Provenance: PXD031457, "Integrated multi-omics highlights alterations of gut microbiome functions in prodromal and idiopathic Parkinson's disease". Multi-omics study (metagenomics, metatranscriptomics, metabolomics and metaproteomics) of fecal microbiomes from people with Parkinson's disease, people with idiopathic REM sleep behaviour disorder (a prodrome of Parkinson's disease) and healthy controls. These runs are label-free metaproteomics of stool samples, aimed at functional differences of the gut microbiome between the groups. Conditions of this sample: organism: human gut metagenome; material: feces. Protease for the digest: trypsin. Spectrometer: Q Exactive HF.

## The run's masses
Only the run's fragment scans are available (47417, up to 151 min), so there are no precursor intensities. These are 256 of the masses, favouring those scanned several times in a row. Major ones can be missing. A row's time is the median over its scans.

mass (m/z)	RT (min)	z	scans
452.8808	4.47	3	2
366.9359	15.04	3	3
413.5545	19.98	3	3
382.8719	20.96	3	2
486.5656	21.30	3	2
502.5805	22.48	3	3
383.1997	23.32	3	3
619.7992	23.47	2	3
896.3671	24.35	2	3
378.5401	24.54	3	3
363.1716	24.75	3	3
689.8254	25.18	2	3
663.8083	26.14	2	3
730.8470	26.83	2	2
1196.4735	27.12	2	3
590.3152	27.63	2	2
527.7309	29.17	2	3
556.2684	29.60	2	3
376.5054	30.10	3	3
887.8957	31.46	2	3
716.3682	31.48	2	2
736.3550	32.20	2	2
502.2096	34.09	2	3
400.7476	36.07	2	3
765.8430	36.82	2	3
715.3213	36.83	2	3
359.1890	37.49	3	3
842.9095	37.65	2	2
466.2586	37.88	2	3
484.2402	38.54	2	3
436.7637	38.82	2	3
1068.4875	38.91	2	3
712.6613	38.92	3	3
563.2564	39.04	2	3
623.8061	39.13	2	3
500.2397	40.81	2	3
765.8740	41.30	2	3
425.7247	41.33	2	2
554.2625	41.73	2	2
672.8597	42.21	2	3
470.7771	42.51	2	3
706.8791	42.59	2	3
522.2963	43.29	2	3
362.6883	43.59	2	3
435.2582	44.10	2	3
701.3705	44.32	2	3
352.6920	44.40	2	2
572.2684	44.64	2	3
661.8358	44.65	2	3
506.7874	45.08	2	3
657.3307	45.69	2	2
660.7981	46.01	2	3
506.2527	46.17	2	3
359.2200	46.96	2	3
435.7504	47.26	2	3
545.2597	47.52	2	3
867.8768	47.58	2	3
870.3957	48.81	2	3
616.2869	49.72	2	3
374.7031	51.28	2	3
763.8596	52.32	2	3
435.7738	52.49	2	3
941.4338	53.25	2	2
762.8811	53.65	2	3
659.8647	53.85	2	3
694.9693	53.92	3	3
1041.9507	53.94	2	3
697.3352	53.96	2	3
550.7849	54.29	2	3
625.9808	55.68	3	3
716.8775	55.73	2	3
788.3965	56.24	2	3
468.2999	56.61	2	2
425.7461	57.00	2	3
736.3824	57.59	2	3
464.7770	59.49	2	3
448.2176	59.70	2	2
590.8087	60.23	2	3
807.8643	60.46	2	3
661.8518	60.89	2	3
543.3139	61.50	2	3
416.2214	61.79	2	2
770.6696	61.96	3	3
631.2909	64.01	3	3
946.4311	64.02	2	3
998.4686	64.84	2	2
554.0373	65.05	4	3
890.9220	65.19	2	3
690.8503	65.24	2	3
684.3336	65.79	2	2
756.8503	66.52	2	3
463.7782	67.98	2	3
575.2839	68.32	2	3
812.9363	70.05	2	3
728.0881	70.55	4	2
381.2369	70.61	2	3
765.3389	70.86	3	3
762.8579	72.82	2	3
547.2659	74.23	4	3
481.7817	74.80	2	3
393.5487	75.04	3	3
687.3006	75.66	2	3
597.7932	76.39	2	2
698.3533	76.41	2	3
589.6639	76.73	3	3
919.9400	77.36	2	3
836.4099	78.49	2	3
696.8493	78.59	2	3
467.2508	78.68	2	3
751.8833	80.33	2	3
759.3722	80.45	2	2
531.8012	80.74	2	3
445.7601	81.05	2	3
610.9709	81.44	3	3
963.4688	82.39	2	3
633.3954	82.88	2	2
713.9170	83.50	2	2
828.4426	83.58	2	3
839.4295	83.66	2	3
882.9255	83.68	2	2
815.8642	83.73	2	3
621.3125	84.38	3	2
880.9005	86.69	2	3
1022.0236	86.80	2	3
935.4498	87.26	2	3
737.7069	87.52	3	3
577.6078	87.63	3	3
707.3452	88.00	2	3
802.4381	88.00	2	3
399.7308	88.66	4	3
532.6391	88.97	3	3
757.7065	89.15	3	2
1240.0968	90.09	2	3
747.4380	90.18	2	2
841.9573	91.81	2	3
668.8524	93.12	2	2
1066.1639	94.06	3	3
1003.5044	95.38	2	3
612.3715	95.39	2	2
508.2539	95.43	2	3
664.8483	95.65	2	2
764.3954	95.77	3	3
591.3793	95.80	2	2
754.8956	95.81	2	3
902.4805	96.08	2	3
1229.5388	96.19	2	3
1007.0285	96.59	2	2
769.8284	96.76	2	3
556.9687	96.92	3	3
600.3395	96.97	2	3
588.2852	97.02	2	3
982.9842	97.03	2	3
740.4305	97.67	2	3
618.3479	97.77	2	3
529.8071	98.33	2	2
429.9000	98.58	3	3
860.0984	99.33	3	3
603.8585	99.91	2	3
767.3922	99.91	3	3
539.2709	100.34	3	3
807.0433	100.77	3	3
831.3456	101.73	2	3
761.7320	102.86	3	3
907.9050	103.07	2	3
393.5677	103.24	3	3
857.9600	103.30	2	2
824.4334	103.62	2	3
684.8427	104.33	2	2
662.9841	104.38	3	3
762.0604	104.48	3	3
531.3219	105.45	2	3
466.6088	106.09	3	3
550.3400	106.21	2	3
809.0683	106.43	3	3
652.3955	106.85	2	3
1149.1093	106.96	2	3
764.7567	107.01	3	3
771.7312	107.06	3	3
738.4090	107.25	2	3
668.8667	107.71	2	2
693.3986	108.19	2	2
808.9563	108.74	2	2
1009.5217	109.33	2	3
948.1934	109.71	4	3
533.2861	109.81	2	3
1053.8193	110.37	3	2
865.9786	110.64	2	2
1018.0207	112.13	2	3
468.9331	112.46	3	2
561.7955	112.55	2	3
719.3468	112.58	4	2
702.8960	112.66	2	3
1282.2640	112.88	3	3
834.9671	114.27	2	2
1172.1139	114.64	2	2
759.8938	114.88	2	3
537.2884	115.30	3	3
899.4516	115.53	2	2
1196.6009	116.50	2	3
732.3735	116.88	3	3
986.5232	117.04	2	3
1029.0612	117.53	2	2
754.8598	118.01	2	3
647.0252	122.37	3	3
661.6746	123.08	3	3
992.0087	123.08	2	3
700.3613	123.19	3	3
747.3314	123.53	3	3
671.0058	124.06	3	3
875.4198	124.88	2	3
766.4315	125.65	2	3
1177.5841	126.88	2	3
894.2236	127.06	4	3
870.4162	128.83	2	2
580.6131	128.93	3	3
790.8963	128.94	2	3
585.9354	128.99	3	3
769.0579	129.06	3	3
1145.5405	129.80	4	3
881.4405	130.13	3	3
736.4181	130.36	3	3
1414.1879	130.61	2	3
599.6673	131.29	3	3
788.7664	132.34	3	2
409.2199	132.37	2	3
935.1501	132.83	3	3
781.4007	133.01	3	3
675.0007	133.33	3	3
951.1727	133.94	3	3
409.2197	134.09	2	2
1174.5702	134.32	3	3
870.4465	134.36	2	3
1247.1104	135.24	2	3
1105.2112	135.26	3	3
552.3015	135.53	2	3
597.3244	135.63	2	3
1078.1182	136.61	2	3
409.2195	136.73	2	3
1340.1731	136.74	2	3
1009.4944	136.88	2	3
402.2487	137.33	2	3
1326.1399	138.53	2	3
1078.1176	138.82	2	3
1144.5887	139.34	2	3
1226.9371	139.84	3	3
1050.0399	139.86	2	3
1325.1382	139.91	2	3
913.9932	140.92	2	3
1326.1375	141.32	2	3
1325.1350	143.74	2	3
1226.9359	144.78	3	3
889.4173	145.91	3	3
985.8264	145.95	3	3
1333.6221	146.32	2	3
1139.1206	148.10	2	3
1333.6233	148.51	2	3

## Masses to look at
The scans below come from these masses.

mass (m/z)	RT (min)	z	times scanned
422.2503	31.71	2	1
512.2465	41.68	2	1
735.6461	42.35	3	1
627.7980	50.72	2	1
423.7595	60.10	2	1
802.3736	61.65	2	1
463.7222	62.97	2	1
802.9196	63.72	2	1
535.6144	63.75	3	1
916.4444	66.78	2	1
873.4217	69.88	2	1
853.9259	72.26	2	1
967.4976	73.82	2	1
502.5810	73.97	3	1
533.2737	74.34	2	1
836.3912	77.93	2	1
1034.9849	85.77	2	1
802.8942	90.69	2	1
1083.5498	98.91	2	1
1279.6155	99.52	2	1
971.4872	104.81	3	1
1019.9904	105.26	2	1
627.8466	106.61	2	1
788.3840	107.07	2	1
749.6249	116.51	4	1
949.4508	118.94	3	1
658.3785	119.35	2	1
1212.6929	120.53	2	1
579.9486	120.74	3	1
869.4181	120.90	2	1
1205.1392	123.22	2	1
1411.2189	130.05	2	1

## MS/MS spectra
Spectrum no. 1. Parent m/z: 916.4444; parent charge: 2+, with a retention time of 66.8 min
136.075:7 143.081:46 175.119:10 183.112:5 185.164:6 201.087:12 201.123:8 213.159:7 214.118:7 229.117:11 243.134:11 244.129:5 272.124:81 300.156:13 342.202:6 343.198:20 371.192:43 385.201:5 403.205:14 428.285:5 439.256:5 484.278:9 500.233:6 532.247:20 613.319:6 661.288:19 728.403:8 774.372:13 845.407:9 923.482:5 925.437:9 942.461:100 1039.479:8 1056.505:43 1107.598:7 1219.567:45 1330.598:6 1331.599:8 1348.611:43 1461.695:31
Annotation: y(1) 175.119, y(3) 403.205, y(4) 532.247, y(5) 661.288, y(6) 774.372, y(7) 845.407, y(8) 942.461, y(9) 1056.505, y(10) 1219.567, y(11) 1348.611, y(12) 1461.695, b(2) 143.081, b(3) 272.124, b(4) 371.192, b(5) 484.278, b(6) 613.319, y(8)-NH3 925.437, y(9)-NH3 1039.479, y(11)-H2O 1330.598, a(3) 244.129, a(4) 343.198, int(VI-CO) 185.164, int(AE) 201.087, int(EV-CO) 201.123, int(VI) 213.159, int(EV) 229.117, int(IE) 243.134, int(AEV) 300.156, int(EVI) 342.202, Y immonium 136.075, y(11)-H2O iso1 1331.599
Candidate peptides:
1. AAEVIEYNPALEENNR, almost certain, 99%

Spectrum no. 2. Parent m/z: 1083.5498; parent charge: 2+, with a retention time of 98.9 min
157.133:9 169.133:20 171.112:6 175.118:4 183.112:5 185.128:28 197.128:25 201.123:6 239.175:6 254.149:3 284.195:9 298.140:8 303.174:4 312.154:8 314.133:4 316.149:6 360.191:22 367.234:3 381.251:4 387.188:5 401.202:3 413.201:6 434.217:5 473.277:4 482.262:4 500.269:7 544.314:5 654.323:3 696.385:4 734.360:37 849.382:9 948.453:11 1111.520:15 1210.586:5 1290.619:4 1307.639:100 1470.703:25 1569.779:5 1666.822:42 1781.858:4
Annotation: y(1) 175.118, y(3) 303.174, y(4) 434.217, y(7) 734.360, y(8) 849.382, y(9) 948.453, y(10) 1111.520, y(11) 1210.586, y(12) 1307.639, y(12)++ 654.323, y(13) 1470.703, y(14) 1569.779, y(15) 1666.822, y(16) 1781.858, b(2) 185.128, b(3) 284.195, b(5) 500.269, b(7) 696.385, y(12)-NH3 1290.619, b(4)-H2O 367.234, b(5)-H2O 482.262, a(2) 157.133, int(PV-CO) 169.133, int(AV) 171.112, int(VT-H2O) 183.112, int(PV) 197.128, int(VT) 201.123, int(VTD-H2O) 298.140, int(DPV) 312.154, int(TDP) 314.133, int(VTD) 316.149, int(PVY) 360.191, int(AVTD) 387.188, int(VTDP) 413.201
Candidate peptides:
1. IAVTDPVYPVYVDSNVMAGR, almost certain, 99%

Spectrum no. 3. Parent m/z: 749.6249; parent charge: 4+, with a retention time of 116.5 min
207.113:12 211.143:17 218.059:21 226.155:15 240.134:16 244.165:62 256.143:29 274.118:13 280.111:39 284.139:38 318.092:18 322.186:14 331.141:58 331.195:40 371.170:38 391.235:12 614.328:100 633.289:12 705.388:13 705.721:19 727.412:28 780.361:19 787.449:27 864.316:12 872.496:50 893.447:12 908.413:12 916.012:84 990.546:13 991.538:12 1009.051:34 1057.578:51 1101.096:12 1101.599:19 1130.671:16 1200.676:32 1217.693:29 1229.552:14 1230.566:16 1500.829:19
Annotation: y(2) 244.165, y(3) 331.195, y(5) 614.328, y(6) 727.412, y(13)++ 787.449, y(15)++ 872.496, y(16)++ 916.012, y(17)++ 1009.051, y(18)++ 1057.578, y(18)+++ 705.388, y(19)++ 1101.096, b(3) 331.141, y(2)-H2O 226.155, b(8)-H2O 864.316, int(PL) 211.143, int(GC[Carbamidomethyl]) 218.059, int(PW-CO) 256.143, int(WS) 274.118, int(PW) 284.139, int(SDD) 318.092, int(SPW) 371.170, y(18)+++ iso1 705.721, y(19)++ iso1 1101.599
Candidate peptides:
1. LGC[Carbamidomethyl]FSDDSPWSGITERPLHILPWSPK, highly likely, 90%

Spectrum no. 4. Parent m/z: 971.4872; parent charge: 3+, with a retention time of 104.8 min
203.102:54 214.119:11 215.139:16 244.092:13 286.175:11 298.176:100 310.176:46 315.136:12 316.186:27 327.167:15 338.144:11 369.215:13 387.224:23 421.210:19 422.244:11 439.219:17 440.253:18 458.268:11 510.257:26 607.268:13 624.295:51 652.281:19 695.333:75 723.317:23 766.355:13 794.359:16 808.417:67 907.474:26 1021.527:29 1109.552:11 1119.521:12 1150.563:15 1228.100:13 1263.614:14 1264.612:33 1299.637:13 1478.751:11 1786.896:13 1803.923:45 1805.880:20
Annotation: y(2) 310.176, y(3) 439.219, y(4) 510.257, y(5) 624.295, y(6) 695.333, y(7) 808.417, y(8) 907.474, y(9) 1021.527, y(10) 1150.563, y(11) 1264.612, y(13) 1478.751, y(16) 1803.923, y(21)++ 1228.100, y(22)++ 1263.614, b(2) 203.102, b(3) 316.186, b(4) 387.224, b(5) 458.268, b(10) 1109.552, y(3)-H2O 421.210, y(5)-NH3 607.268, y(16)-NH3 1786.896, b(3)-H2O 298.176, b(4)-H2O 369.215, b(5)-H2O 440.253, int(NV) 214.119, int(TL) 215.139, int(NE) 244.092, int(TLA) 286.175, int(EAH) 338.144
Candidate peptides:
1. TTLAAWQEAHPDITLNENVLANAEYK, almost certain, 99%

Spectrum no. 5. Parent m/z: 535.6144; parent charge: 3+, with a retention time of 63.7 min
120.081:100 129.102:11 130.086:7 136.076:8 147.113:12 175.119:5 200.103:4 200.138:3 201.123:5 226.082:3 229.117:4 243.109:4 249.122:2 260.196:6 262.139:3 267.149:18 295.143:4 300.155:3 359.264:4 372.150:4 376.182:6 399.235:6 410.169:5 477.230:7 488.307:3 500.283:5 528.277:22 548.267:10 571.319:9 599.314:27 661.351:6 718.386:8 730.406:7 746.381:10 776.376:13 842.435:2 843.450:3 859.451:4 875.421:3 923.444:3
Annotation: y(1) 147.113, y(2) 260.196, y(3) 359.264, y(4) 488.307, y(6) 730.406, y(7) 859.451, b(3) 399.235, b(4) 528.277, b(5) 599.314, b(6) 746.381, b(7) 875.421, y(1)-H2O 129.102, y(1)-NH3 130.086, a(4) 500.283, a(5) 571.319, a(6) 718.386, int(EV-CO) 201.123, int(EV) 229.117, int(NQ) 243.109, int(ENQ) 372.150, F immonium 120.081
Candidate peptides:
1. RLEEAFENQEVLK, almost certain, 99%

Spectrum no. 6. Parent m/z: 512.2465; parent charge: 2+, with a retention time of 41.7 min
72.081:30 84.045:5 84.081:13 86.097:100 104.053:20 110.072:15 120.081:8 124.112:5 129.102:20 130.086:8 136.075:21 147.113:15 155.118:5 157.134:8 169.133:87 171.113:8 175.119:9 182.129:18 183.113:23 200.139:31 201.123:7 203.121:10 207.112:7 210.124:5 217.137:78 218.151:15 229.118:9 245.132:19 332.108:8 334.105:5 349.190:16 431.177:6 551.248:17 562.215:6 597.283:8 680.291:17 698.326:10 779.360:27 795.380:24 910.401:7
Annotation: y(1) 147.113, y(2) 218.151, y(3) 349.190, y(5) 551.248, y(6) 680.291, y(7) 779.360, y(8) 910.401, b(2) 245.132, y(1)-H2O 129.102, y(1)-NH3 130.086, y(2)-H2O 200.139, y(2)-NH3 201.123, a(2) 217.137, int(VE) 229.118, int(ESD) 332.108, int(SDM) 334.105, int(VESD) 431.177, V immonium 72.081, E-H2O immonium 84.045, K-NH3 immonium 84.081, L/I immonium 86.097, M immonium 104.053
Candidate peptides:
1. IMVESDMAK, almost certain, 99%

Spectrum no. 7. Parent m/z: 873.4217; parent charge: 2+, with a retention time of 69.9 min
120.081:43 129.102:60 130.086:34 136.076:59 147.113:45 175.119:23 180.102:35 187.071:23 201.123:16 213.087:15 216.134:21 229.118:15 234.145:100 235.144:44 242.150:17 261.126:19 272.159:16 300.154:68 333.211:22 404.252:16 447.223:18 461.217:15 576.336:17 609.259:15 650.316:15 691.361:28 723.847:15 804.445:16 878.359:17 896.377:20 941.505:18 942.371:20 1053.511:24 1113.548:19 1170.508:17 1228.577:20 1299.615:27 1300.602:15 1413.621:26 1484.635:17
Annotation: y(1) 147.113, y(2) 234.145, y(3) 333.211, y(4) 404.252, y(6) 576.336, y(7) 691.361, y(8) 804.445, y(9) 941.505, y(11) 1113.548, y(12) 1228.577, y(13) 1299.615, y(13)++ 650.316, y(14)++ 723.847, b(2) 187.071, b(3) 300.154, b(4) 447.223, b(11) 1170.508, b(14) 1413.621, y(1)-H2O 129.102, y(1)-NH3 130.086, y(2)-H2O 216.134, a(3) 272.159, int(DI-CO) 201.123, int(DI) 229.118, F immonium 120.081
Candidate peptides:
1. ADIFADGDHIDATAVSK, almost certain, 99%

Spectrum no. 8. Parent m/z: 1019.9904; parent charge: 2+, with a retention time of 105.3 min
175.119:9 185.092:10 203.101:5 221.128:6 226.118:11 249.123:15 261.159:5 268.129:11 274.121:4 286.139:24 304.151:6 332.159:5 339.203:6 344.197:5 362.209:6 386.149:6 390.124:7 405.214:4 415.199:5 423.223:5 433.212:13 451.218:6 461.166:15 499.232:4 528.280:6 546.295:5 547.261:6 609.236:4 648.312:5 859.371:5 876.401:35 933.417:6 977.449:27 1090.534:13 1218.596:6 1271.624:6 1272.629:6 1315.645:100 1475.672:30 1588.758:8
Annotation: y(1) 175.119, y(4) 547.261, y(5) 648.312, y(7) 876.401, y(8) 977.449, y(9) 1090.534, y(10) 1218.596, y(11) 1315.645, y(12) 1475.672, y(13) 1588.758, b(2) 203.101, b(3) 304.151, b(4) 451.218, y(7)-NH3 859.371, b(2)-H2O 185.092, b(3)-H2O 286.139, b(4)-H2O 433.212, b(5)-H2O 546.295, a(4) 423.223, int(TF-CO) 221.128, int(PQ) 226.118, int(TF) 249.123, int(FL) 261.159, int(LC[Carbamidomethyl]) 274.121, int(PQI) 339.203, int(TFL-H2O) 344.197, int(TFL) 362.209, int(C[Carbamidomethyl]PQ) 386.149, int(LC[Carbamidomethyl]PQ) 499.232
Candidate peptides:
1. TTTFLC[Carbamidomethyl]PQITPMTGWER, almost certain, 99%

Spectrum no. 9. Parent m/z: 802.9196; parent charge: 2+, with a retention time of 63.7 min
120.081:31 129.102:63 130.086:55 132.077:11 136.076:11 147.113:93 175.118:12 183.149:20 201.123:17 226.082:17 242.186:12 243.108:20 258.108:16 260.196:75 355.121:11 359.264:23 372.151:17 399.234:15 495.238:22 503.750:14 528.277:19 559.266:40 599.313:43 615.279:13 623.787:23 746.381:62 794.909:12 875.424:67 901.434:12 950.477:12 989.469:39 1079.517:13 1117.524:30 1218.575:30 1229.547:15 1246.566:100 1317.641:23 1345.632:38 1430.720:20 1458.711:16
Same neutral mass as scan 5, at another charge and at about the same time. Recurring here: that scan's b(3), b(4), b(5), b(6), b(7), y(1), y(2) and y(3).
Annotation: y(1) 147.113, y(2) 260.196, y(3) 359.264, b(3) 399.234, b(4) 528.277, b(5) 599.313, b(6) 746.381, b(7) 875.424, b(8) 989.469, b(8)++ 495.238, b(9) 1117.524, b(9)++ 559.266, b(10) 1246.566, b(10)++ 623.787, b(11) 1345.632, b(12) 1458.711, y(1)-H2O 129.102, y(1)-NH3 130.086, y(2)-H2O 242.186, y(11)-H2O 1317.641, y(12)-H2O 1430.720, b(10)-NH3 1229.547, b(10)-NH3++ 615.279, a(10) 1218.575, int(NQ) 243.108, int(QE) 258.108, int(ENQ) 372.151, F immonium 120.081
Candidate peptides:
1. RLEEAFENQEVLK, almost certain, 99%

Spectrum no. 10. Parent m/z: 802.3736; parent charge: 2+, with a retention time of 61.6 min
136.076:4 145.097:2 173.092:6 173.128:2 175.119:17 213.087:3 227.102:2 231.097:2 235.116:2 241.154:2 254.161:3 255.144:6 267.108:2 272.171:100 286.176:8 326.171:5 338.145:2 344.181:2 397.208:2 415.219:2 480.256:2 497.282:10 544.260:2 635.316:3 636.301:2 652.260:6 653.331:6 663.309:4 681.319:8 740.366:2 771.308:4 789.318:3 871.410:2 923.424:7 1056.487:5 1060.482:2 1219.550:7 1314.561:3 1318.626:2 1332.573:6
Annotation: y(1) 175.119, y(2) 272.171, y(7) 923.424, y(8) 1060.482, b(2) 231.097, b(3) 344.181, b(4) 415.219, b(5) 544.260, b(6) 681.319, b(11) 1332.573, y(2)-H2O 254.161, y(2)-NH3 255.144, b(2)-H2O 213.087, b(3)-H2O 326.171, b(4)-H2O 397.208, b(6)-H2O 663.309, b(11)-H2O 1314.561, int(PE) 227.102, int(HP) 235.116, int(EH) 267.108, int(TLA) 286.176, int(AEH) 338.145, int(PEYFD) 652.260, Y immonium 136.076
Candidate peptides:
1. ETLAEHPEYFDPR, almost certain, 99%

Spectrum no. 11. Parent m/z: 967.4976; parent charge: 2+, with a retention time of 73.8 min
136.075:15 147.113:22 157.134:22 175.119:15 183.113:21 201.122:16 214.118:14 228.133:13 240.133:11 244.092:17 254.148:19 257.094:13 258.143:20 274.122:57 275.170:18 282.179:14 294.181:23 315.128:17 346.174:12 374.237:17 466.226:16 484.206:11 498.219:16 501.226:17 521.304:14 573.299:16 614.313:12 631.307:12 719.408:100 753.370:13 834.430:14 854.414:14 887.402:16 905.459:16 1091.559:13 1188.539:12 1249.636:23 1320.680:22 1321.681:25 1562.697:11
Annotation: y(1) 147.113, y(2) 275.170, y(3) 374.237, y(4) 521.304, y(6) 719.408, y(7) 834.430, y(8) 905.459, y(10) 1091.559, y(12) 1249.636, y(13) 1320.680, b(2) 201.122, b(6) 614.313, y(2)-NH3 258.143, b(2)-H2O 183.113, b(3)-H2O 254.148, b(5)-NH3 498.219, int(NV) 214.118, int(VQ) 228.133, int(EN) 244.092, int(AEN) 315.128, int(PTF) 346.174, int(PTFVQ) 573.299, y(13) iso1 1321.681
Candidate peptides:
1. LSAENVAGTSVADPTFVQK, almost certain, 99%

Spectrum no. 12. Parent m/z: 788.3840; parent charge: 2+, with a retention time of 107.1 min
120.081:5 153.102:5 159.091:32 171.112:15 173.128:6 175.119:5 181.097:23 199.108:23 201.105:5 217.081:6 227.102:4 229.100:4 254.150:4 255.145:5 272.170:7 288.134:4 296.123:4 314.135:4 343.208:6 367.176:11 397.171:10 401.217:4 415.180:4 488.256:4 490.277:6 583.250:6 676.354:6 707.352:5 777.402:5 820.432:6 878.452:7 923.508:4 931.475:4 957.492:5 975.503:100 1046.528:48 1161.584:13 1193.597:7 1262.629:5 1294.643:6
Annotation: y(1) 175.119, y(2) 272.170, y(3) 343.208, y(4) 490.277, y(5) 676.354, y(6) 777.402, y(7) 878.452, y(8) 975.503, y(8)++ 488.256, y(9) 1161.584, y(10) 1262.629, b(2) 217.081, b(3) 314.135, b(4) 415.180, y(2)-NH3 255.145, y(8)-H2O 957.492, b(3)-H2O 296.123, b(4)-H2O 397.171, b(5)-H2O 583.250, int(PT-CO) 171.112, int(PT-H2O) 181.097, int(PT) 199.108, int(TW) 288.134, F immonium 120.081, W immonium 159.091
Candidate peptides:
1. TDPTWPTTWFAPR, almost certain, 99%

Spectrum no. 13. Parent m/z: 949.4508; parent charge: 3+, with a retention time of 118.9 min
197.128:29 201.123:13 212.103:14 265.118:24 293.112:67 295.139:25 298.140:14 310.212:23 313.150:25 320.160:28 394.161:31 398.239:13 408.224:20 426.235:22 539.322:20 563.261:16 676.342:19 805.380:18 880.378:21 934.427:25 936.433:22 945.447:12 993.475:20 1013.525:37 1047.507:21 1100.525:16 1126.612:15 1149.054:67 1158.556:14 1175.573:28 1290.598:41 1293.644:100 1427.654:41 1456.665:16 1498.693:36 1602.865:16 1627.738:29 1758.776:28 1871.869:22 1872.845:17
Annotation: y(4) 563.261, y(5) 676.342, y(6) 805.380, y(7) 934.427, y(8) 1047.507, y(9) 1175.573, y(10) 1290.598, y(11) 1427.654, y(12) 1498.693, y(13) 1627.738, y(14) 1758.776, y(15) 1871.869, y(15)++ 936.433, y(19)++ 1100.525, y(20)++ 1149.054, b(3) 320.160, y(9)-NH3 1158.556, int(PGG) 212.103, int(YE-CO) 265.118, int(YE) 293.112, int(TPGG) 313.150, int(YET) 394.161, int(PGGTI) 426.235, int(PGGTIL) 539.322
Candidate peptides:
1. GVYETPGGTILMEAHDQLEELC[Carbamidomethyl]LDR, almost certain, 99%

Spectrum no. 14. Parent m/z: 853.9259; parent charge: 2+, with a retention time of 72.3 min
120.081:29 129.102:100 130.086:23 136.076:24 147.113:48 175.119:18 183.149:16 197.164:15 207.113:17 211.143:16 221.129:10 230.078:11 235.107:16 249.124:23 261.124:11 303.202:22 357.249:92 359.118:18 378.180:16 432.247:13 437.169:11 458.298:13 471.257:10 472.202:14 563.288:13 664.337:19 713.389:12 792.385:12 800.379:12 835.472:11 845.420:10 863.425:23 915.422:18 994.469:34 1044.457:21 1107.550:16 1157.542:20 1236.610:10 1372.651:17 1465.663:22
Annotation: y(1) 147.113, y(3) 303.202, y(4) 432.247, y(5) 563.288, y(6) 664.337, y(7) 792.385, y(8) 863.425, y(9) 994.469, y(10) 1107.550, y(11) 1236.610, y(13) 1465.663, b(4) 471.257, b(6) 713.389, y(1)-H2O 129.102, y(1)-NH3 130.086, p-NH3++ 845.420, int(NDE) 359.118, int(INDE) 472.202
Candidate peptides:
1. KINDEIMAQTMEGVK, almost certain, 99%

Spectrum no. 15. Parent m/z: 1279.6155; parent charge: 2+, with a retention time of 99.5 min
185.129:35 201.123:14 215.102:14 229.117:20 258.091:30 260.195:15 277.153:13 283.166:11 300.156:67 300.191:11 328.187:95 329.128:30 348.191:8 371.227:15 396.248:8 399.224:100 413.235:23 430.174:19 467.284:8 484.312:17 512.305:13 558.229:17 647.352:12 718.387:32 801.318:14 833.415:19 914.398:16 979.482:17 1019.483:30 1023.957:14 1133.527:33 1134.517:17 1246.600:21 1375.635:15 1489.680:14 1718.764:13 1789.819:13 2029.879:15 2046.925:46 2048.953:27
Annotation: y(2) 260.195, y(5) 647.352, y(6) 718.387, y(7) 833.415, y(9) 1019.483, y(10) 1133.527, y(11) 1246.600, y(12) 1375.635, y(13) 1489.680, y(16) 1789.819, y(18) 2046.925, y(18)++ 1023.957, b(2) 215.102, b(3) 328.187, b(4) 399.224, b(5) 512.305, y(18)-NH3 2029.879, a(3) 300.191, a(4) 371.227, a(5) 484.312, int(IA) 185.129, int(DI-CO) 201.123, int(DI) 229.117, int(PC[Carbamidomethyl]) 258.091, int(DIA) 300.156, int(PC[Carbamidomethyl]A) 329.128, int(DIAL) 413.235, int(PC[Carbamidomethyl]AT) 430.174, int(PC[Carbamidomethyl]ATQ) 558.229
Candidate peptides:
1. VDIALPC[Carbamidomethyl]ATQNELNGEDAC[Carbamidomethyl]NLIK, almost certain, 99%

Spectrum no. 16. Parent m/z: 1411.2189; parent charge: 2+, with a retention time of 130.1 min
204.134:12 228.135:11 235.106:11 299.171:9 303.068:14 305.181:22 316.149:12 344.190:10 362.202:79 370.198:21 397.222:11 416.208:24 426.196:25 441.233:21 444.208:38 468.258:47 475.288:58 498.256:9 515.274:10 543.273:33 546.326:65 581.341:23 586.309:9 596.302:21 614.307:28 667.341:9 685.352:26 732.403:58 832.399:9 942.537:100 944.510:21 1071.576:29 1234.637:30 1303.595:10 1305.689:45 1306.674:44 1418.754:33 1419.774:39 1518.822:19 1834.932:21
Annotation: y(2) 204.134, y(3) 305.181, y(4) 362.202, y(5) 475.288, y(6) 546.326, y(7) 732.403, y(9) 942.537, y(10) 1071.576, y(11) 1234.637, y(12) 1305.689, y(13) 1418.754, y(17) 1834.932, b(3) 316.149, b(5) 444.208, b(6) 543.273, b(7) 614.307, b(8) 685.352, b(14) 1303.595, y(4)-H2O 344.190, b(5)-H2O 426.196, b(7)-H2O 596.302, b(8)-H2O 667.341, int(AGV) 228.135, int(AY) 235.106, int(AGVA) 299.171, int(PIW) 397.222, int(PIWA) 468.258, int(PIWAI) 581.341
Candidate peptides:
1. SDLAGVAASDVAN[Deamidated]MVIAYEPIWAIGTGK isolated at M+1, about even, 60%
2. SDLAGVAASDVANMVIAYEPIWAIGTGK isolated at M+2, less likely, 25%

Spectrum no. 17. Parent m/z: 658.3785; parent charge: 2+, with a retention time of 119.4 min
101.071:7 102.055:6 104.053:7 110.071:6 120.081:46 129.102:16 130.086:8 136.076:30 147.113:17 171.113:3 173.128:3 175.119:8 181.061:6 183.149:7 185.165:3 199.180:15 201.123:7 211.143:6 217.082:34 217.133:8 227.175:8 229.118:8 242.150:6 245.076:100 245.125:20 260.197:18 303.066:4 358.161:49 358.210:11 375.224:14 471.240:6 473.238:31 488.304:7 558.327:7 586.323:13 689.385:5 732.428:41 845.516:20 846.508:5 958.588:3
Annotation: y(1) 147.113, y(2) 260.197, y(3) 375.224, y(4) 488.304, y(6) 732.428, y(7) 845.516, y(8) 958.588, b(2) 245.076, b(3) 358.161, b(4) 471.240, y(1)-H2O 129.102, y(1)-NH3 130.086, y(6)-NH3++ 358.210, a(2) 217.082, int(IP-CO) 183.149, int(LL-CO) 199.180, int(ID-CO) 201.123, int(IP) 211.143, int(LL) 227.175, int(ID) 229.118, int(PFID) 473.238, int(PFIDL) 586.323, E immonium 102.055, F immonium 120.081
Candidate peptides:
1. DELLIPFIDLK, almost certain, 99%

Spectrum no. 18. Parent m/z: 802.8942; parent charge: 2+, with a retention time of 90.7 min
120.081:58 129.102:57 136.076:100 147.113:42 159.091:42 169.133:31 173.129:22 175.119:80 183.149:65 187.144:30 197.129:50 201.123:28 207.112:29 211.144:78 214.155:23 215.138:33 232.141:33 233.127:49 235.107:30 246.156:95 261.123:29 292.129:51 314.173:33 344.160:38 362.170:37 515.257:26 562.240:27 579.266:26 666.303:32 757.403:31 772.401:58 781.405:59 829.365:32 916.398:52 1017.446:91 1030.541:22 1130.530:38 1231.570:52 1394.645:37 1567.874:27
Annotation: y(1) 175.119, y(4) 579.266, y(5) 666.303, y(6) 829.365, y(7) 916.398, y(8) 1017.446, y(9) 1130.530, y(10) 1231.570, y(11) 1394.645, b(2) 211.144, y(4)-NH3 562.240, a(2) 183.149, int(TL-CO) 187.144, int(TL-H2O) 197.129, int(TL) 215.138, int(PY-CO) 233.127, int(PY) 261.123, int(PYT-H2O) 344.160, int(PYT) 362.170, F immonium 120.081, Y immonium 136.076
Candidate peptides:
1. LPYTLTSYSPC[Carbamidomethyl]FR, almost certain, 99%

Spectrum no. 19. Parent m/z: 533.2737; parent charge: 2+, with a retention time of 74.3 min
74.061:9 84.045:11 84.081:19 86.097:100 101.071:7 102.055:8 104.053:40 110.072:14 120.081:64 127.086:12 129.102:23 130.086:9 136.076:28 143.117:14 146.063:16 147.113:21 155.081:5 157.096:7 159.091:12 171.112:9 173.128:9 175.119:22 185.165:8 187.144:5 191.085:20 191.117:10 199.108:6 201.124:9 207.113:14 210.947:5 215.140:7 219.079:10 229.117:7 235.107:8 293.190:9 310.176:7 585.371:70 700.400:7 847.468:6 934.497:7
Annotation: y(1) 175.119, y(5) 585.371, y(5)++ 293.190, y(6) 700.400, y(7) 847.468, y(8) 934.497, b(2) 219.079, a(2) 191.085, int(PT-CO) 171.112, int(TL-CO) 187.144, int(PT) 199.108, int(SF-CO) 207.113, int(TL) 215.140, int(SF) 235.107, T immonium 74.061, L/I immonium 86.097, M immonium 104.053, F immonium 120.081
Candidate peptides:
1. MSFDPTLVR, highly likely, 85%

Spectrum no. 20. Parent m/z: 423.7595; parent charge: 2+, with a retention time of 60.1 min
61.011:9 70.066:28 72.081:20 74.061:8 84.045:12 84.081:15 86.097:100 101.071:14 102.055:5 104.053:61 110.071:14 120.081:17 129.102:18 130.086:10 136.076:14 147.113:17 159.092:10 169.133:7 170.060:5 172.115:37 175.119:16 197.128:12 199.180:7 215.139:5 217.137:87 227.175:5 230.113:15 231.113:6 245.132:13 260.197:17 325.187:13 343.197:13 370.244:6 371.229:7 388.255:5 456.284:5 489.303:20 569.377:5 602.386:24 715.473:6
Annotation: y(1) 147.113, y(2) 260.197, y(3) 388.255, y(4) 489.303, y(5) 602.386, y(6) 715.473, b(2) 245.132, y(1)-H2O 129.102, y(1)-NH3 130.086, y(3)-H2O 370.244, y(3)-NH3 371.229, a(2) 217.137, int(IT-H2O) 197.128, int(LI-CO) 199.180, int(IT) 215.139, int(LI) 227.175, int(TQ) 230.113, int(ITQ-H2O) 325.187, int(ITQ) 343.197, int(LITQ) 456.284, T immonium 74.061, Q-NH3 immonium 84.045, K-NH3 immonium 84.081, L/I immonium 86.097, Q immonium 101.071, M immonium 104.053
Candidate peptides:
1. MLITQLK, highly likely, 95%

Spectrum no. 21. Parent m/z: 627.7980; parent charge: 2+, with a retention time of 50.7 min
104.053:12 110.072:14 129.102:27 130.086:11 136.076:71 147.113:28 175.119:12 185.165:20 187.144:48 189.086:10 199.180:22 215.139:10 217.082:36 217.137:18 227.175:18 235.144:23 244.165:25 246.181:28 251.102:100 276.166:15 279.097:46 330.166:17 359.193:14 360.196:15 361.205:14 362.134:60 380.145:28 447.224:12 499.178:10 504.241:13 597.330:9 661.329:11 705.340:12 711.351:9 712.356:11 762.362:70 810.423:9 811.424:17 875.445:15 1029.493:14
Annotation: y(1) 147.113, y(7) 705.340, y(8) 762.362, y(9) 875.445, b(2) 279.097, b(3) 380.145, y(1)-H2O 129.102, y(1)-NH3 130.086, y(3)-NH3 330.166, b(3)-H2O 362.134, a(2) 251.102, int(TI-CO) 187.144, int(TI) 215.139, Y immonium 136.076
Candidate peptides:
1. DYTIGGTEAEAK, highly likely, 90%

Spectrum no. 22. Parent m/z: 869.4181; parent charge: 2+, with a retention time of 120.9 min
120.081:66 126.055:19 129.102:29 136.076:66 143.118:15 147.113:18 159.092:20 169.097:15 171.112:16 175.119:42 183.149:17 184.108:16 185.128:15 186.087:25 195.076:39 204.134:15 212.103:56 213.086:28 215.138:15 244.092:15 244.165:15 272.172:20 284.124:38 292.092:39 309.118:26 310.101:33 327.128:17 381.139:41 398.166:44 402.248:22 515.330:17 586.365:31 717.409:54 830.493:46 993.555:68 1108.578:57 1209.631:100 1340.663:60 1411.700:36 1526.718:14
Annotation: y(1) 175.119, y(4) 402.248, y(5) 515.330, y(6) 586.365, y(7) 717.409, y(8) 830.493, y(9) 993.555, y(10) 1108.578, y(11) 1209.631, y(12) 1340.663, y(13) 1411.700, y(14) 1526.718, b(2) 212.103, b(3) 327.128, b(4) 398.166, b(2)-NH3 195.076, b(3)-H2O 309.118, b(3)-NH3 310.101, b(4)-NH3 381.139, a(2) 184.108, int(AI) 185.128, int(PD) 213.086, int(PDA) 284.124, Y immonium 136.076
Candidate peptides:
1. NPDAMTDYLMAIVGAR, almost certain, 99%

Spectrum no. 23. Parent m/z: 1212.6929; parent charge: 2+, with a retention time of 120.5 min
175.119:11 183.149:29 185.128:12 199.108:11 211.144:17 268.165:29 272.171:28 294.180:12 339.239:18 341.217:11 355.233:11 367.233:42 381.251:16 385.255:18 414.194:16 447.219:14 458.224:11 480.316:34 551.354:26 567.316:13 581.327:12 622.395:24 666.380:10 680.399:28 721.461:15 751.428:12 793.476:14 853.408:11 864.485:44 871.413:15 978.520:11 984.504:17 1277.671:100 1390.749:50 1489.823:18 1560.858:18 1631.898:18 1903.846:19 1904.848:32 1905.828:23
Annotation: y(2) 294.180, y(6) 666.380, y(8) 864.485, y(9) 978.520, y(12) 1277.671, y(13) 1390.749, y(14) 1489.823, y(15) 1560.858, y(16) 1631.898, b(2) 185.128, b(6) 581.327, b(7) 680.399, b(8) 793.476, int(PLG) 268.165, int(GVIA) 341.217, int(VIAA) 355.233, int(PLGV) 367.233, int(AVIP) 381.251, int(PTTN) 414.194, int(PTSTA) 458.224, int(PLGVI) 480.316, int(PLGVIA) 551.354
Candidate peptides:
1. IAEPLGVIAAVIPTTNPTSTAIFK, almost certain, 99%

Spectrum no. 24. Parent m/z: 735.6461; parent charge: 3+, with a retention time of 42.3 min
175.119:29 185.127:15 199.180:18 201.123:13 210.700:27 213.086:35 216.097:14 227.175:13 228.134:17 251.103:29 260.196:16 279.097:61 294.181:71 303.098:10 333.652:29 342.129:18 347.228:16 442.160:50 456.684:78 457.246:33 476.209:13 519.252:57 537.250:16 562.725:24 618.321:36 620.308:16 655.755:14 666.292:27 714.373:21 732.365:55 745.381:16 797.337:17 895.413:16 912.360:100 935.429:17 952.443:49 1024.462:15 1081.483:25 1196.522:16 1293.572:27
Annotation: y(1) 175.119, y(4) 519.252, y(5) 618.321, y(6) 732.365, y(7) 895.413, y(8) 952.443, y(9) 1081.483, y(10) 1196.522, y(11) 1293.572, b(5) 537.250, b(6) 666.292, b(6)++ 333.652, b(7) 797.337, b(8) 912.360, b(8)++ 456.684, b(10)++ 562.725, b(12)++ 655.755, y(8)-NH3 935.429, a(3) 216.097, int(DP) 213.086, int(PDE) 342.129
Candidate peptides:
1. GADRHEMDPDEGYNVSEQR, almost certain, 99%

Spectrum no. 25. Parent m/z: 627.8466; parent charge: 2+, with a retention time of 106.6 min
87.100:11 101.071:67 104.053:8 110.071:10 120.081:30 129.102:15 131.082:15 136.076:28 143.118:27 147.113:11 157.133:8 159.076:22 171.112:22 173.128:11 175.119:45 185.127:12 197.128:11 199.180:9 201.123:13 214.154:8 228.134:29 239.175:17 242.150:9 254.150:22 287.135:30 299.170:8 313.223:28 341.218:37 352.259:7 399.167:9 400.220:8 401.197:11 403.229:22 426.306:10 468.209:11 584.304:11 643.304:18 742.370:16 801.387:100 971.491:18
Annotation: y(1) 175.119, y(3) 403.229, y(6) 801.387, y(6)++ 401.197, y(8) 971.491, b(2) 171.112, b(4) 341.218, a(2) 143.118, a(4) 313.223, int(GIG) 228.134, int(PWD) 399.167
Candidate peptides:
1. IGIGIPWDLDR, almost certain, 99%

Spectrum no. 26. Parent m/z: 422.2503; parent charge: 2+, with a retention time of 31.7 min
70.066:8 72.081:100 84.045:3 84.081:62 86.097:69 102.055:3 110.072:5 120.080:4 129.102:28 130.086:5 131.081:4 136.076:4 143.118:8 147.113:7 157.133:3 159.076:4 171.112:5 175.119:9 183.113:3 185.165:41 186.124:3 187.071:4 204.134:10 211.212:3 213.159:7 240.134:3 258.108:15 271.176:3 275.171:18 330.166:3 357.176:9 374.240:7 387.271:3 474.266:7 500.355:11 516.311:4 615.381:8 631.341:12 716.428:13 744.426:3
Annotation: y(1) 147.113, y(2) 204.134, y(3) 275.171, y(4) 374.240, y(6) 516.311, y(7) 631.341, y(8) 744.426, b(2) 213.159, y(1)-H2O 129.102, y(1)-NH3 130.086, y(2)-H2O 186.124, a(2) 185.165, int(AV-CO) 143.118, int(DA-CO) 159.076, int(AV) 171.112, int(DA) 187.071, int(DAA) 258.108, int(DAAV) 357.176, V immonium 72.081, K-NH3 immonium 84.081, L/I immonium 86.097
Candidate peptides:
1. VLDAAVAGK, highly likely, 95%

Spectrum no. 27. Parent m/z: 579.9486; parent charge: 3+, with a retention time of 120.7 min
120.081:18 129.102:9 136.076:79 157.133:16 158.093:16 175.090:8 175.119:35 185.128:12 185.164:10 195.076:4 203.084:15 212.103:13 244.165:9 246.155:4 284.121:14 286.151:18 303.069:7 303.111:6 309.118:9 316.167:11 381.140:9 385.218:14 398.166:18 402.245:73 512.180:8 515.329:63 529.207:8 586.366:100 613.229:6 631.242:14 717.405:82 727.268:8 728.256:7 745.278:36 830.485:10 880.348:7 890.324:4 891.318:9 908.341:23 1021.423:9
Same neutral mass as scan 22, at another charge and at about the same time. Shared peaks include that scan's b(2), b(4), y(1), y(4), y(5), y(6), y(7) and y(8).
Annotation: y(1) 175.119, y(2) 246.155, y(4) 402.245, y(5) 515.329, y(6) 586.366, y(7) 717.405, y(8) 830.485, b(2) 212.103, b(4) 398.166, b(5) 529.207, b(7) 745.278, b(8) 908.341, b(9) 1021.423, y(1)-NH3 158.093, y(3)-NH3 286.151, y(4)-NH3 385.218, b(2)-NH3 195.076, b(3)-H2O 309.118, b(4)-NH3 381.140, b(5)-NH3 512.180, b(6)-NH3 613.229, b(7)-H2O 727.268, b(7)-NH3 728.256, b(8)-H2O 890.324, b(8)-NH3 891.318, a(8) 880.348, int(AI-CO) 157.133, int(AM-CO) 175.090, int(AI) 185.128, int(AM) 203.084, int(PDA) 284.121, int(LMA) 316.167, int(PDAMTD) 631.242, Y immonium 136.076
Candidate peptides:
1. NPDAMTDYLMAIVGAR, almost certain, 99%

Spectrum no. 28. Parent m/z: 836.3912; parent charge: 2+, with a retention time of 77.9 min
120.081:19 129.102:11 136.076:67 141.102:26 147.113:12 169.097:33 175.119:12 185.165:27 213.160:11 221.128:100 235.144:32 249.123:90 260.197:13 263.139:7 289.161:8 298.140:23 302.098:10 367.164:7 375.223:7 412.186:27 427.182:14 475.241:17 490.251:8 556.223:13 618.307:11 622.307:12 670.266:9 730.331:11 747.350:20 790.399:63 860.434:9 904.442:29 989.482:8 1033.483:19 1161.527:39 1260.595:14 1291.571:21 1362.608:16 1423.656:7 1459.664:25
Annotation: y(1) 147.113, y(2) 260.197, y(3) 375.223, y(4) 490.251, y(5) 618.307, y(6) 747.350, y(7) 860.434, y(8) 989.482, y(10) 1161.527, y(11) 1260.595, y(12) 1423.656, b(2) 249.123, b(3) 412.186, y(1)-H2O 129.102, y(6)-NH3 730.331, a(2) 221.128, int(YV-CO) 235.144, int(YV) 263.139, int(GDE) 302.098, F immonium 120.081, Y immonium 136.076
Candidate peptides:
1. TFYVGDEIEQDDIK, almost certain, 99%

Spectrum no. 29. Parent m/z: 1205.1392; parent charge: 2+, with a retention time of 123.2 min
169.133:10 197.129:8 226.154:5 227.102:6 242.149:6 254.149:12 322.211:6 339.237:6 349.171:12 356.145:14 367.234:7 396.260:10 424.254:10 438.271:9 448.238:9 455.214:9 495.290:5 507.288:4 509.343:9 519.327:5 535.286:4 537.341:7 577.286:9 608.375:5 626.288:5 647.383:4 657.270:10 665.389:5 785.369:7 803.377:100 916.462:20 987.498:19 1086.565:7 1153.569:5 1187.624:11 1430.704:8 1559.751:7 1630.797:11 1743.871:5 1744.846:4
Annotation: y(3) 349.171, y(4) 448.238, y(5) 577.286, y(7) 803.377, y(8) 916.462, y(9) 987.498, y(10) 1086.565, y(11) 1187.624, y(13) 1430.704, y(14) 1559.751, y(15) 1630.797, y(16) 1743.871, b(5) 424.254, b(6) 537.341, b(7) 665.389, y(7)-H2O 785.369, b(6)-H2O 519.327, b(7)-H2O 647.383, a(5) 396.260, a(6) 509.343, int(PV-CO) 169.133, int(PV) 197.129, int(PE) 227.102, int(LQ) 242.149, int(GPV) 254.149, int(PEE) 356.145, int(LGPV) 367.234, int(PVLQ) 438.271, int(PEEV) 455.214, int(PEEVSD) 657.270
Candidate peptides:
1. GLGPVLQIAEGWTVALPEEVSDK isolated at M+1, almost certain, 99%

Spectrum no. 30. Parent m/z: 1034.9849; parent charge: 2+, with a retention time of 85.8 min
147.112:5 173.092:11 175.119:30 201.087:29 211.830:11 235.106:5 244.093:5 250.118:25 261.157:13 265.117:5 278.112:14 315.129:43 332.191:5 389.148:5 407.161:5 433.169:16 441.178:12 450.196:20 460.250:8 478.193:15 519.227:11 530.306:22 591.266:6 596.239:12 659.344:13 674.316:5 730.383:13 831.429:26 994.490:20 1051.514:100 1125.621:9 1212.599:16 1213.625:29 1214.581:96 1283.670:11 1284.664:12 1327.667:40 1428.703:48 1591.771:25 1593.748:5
Annotation: y(1) 175.119, y(4) 530.306, y(5) 659.344, y(6) 730.383, y(7) 831.429, y(8) 994.490, y(9) 1051.514, y(10) 1214.581, y(11) 1327.667, y(12) 1428.703, y(13) 1591.771, b(2) 201.087, b(3) 315.129, b(4) 478.193, a(2) 173.092, a(4) 450.196, int(EN) 244.093, int(NY-CO) 250.118, int(YT) 265.117, int(NY) 278.112, int(NYY) 441.178
Candidate peptides:
1. AENYYTLYGYTAENQIR, almost certain, 99%

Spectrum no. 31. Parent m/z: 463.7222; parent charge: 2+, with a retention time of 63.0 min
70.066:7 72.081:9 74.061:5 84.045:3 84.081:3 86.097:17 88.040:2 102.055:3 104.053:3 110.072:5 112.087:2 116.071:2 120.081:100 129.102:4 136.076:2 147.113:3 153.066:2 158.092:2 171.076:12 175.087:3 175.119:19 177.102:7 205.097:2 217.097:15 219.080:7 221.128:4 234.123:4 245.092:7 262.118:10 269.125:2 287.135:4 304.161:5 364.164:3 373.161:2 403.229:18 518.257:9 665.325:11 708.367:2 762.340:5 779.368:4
Annotation: y(1) 175.119, y(2) 304.161, y(3) 403.229, y(4) 518.257, y(5) 665.325, y(6) 779.368, b(2) 262.118, y(1)-NH3 158.092, y(2)-NH3 287.135, y(6)-NH3 762.340, b(2)-NH3 245.092, a(2) 234.123, V immonium 72.081, E-H2O immonium 84.045, D immonium 88.040, E immonium 102.055, R-NH3 immonium 112.087, F immonium 120.081
Candidate peptides:
1. FNFDVER, almost certain, 99%

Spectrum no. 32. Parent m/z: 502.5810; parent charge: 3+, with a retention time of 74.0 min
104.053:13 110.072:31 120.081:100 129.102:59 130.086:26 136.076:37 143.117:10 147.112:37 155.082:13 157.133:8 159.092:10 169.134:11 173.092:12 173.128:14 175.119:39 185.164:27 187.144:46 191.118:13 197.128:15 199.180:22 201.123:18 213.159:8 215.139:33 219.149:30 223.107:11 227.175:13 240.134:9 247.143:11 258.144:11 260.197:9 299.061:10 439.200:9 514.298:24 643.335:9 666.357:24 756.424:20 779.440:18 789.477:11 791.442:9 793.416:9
Annotation: -
Candidate peptides: no reliable match

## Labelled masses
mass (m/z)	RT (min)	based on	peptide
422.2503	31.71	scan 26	VLDAAVAGK
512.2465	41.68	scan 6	IMVESDMAK
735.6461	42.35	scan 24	GADRHEMDPDEGYNVSEQR
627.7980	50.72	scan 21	DYTIGGTEAEAK
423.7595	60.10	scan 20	MLITQLK
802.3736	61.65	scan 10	ETLAEHPEYFDPR
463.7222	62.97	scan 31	FNFDVER
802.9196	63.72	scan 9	RLEEAFENQEVLK
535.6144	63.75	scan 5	RLEEAFENQEVLK
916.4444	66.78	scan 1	AAEVIEYNPALEENNR
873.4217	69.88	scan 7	ADIFADGDHIDATAVSK
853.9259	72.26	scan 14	KINDEIMAQTMEGVK
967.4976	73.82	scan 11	LSAENVAGTSVADPTFVQK
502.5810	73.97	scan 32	not assigned
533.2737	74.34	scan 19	MSFDPTLVR
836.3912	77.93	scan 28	TFYVGDEIEQDDIK
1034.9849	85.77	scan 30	AENYYTLYGYTAENQIR
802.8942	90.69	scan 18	LPYTLTSYSPC[Carbamidomethyl]FR
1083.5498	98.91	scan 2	IAVTDPVYPVYVDSNVMAGR
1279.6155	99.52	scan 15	VDIALPC[Carbamidomethyl]ATQNELNGEDAC[Carbamidomethyl]NLIK
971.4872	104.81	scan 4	TTLAAWQEAHPDITLNENVLANAEYK
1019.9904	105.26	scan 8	TTTFLC[Carbamidomethyl]PQITPMTGWER
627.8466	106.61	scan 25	IGIGIPWDLDR
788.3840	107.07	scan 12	TDPTWPTTWFAPR
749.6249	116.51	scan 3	LGC[Carbamidomethyl]FSDDSPWSGITERPLHILPWSPK
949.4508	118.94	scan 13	GVYETPGGTILMEAHDQLEELC[Carbamidomethyl]LDR
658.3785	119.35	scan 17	DELLIPFIDLK
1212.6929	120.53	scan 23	IAEPLGVIAAVIPTTNPTSTAIFK
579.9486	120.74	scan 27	NPDAMTDYLMAIVGAR
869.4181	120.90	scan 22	NPDAMTDYLMAIVGAR
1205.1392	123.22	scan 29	GLGPVLQIAEGWTVALPEEVSDK isolated at M+1
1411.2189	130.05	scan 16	SDLAGVAASDVAN[Deamidated]MVIAYEPIWAIGTGK isolated at M+1 (uncertain)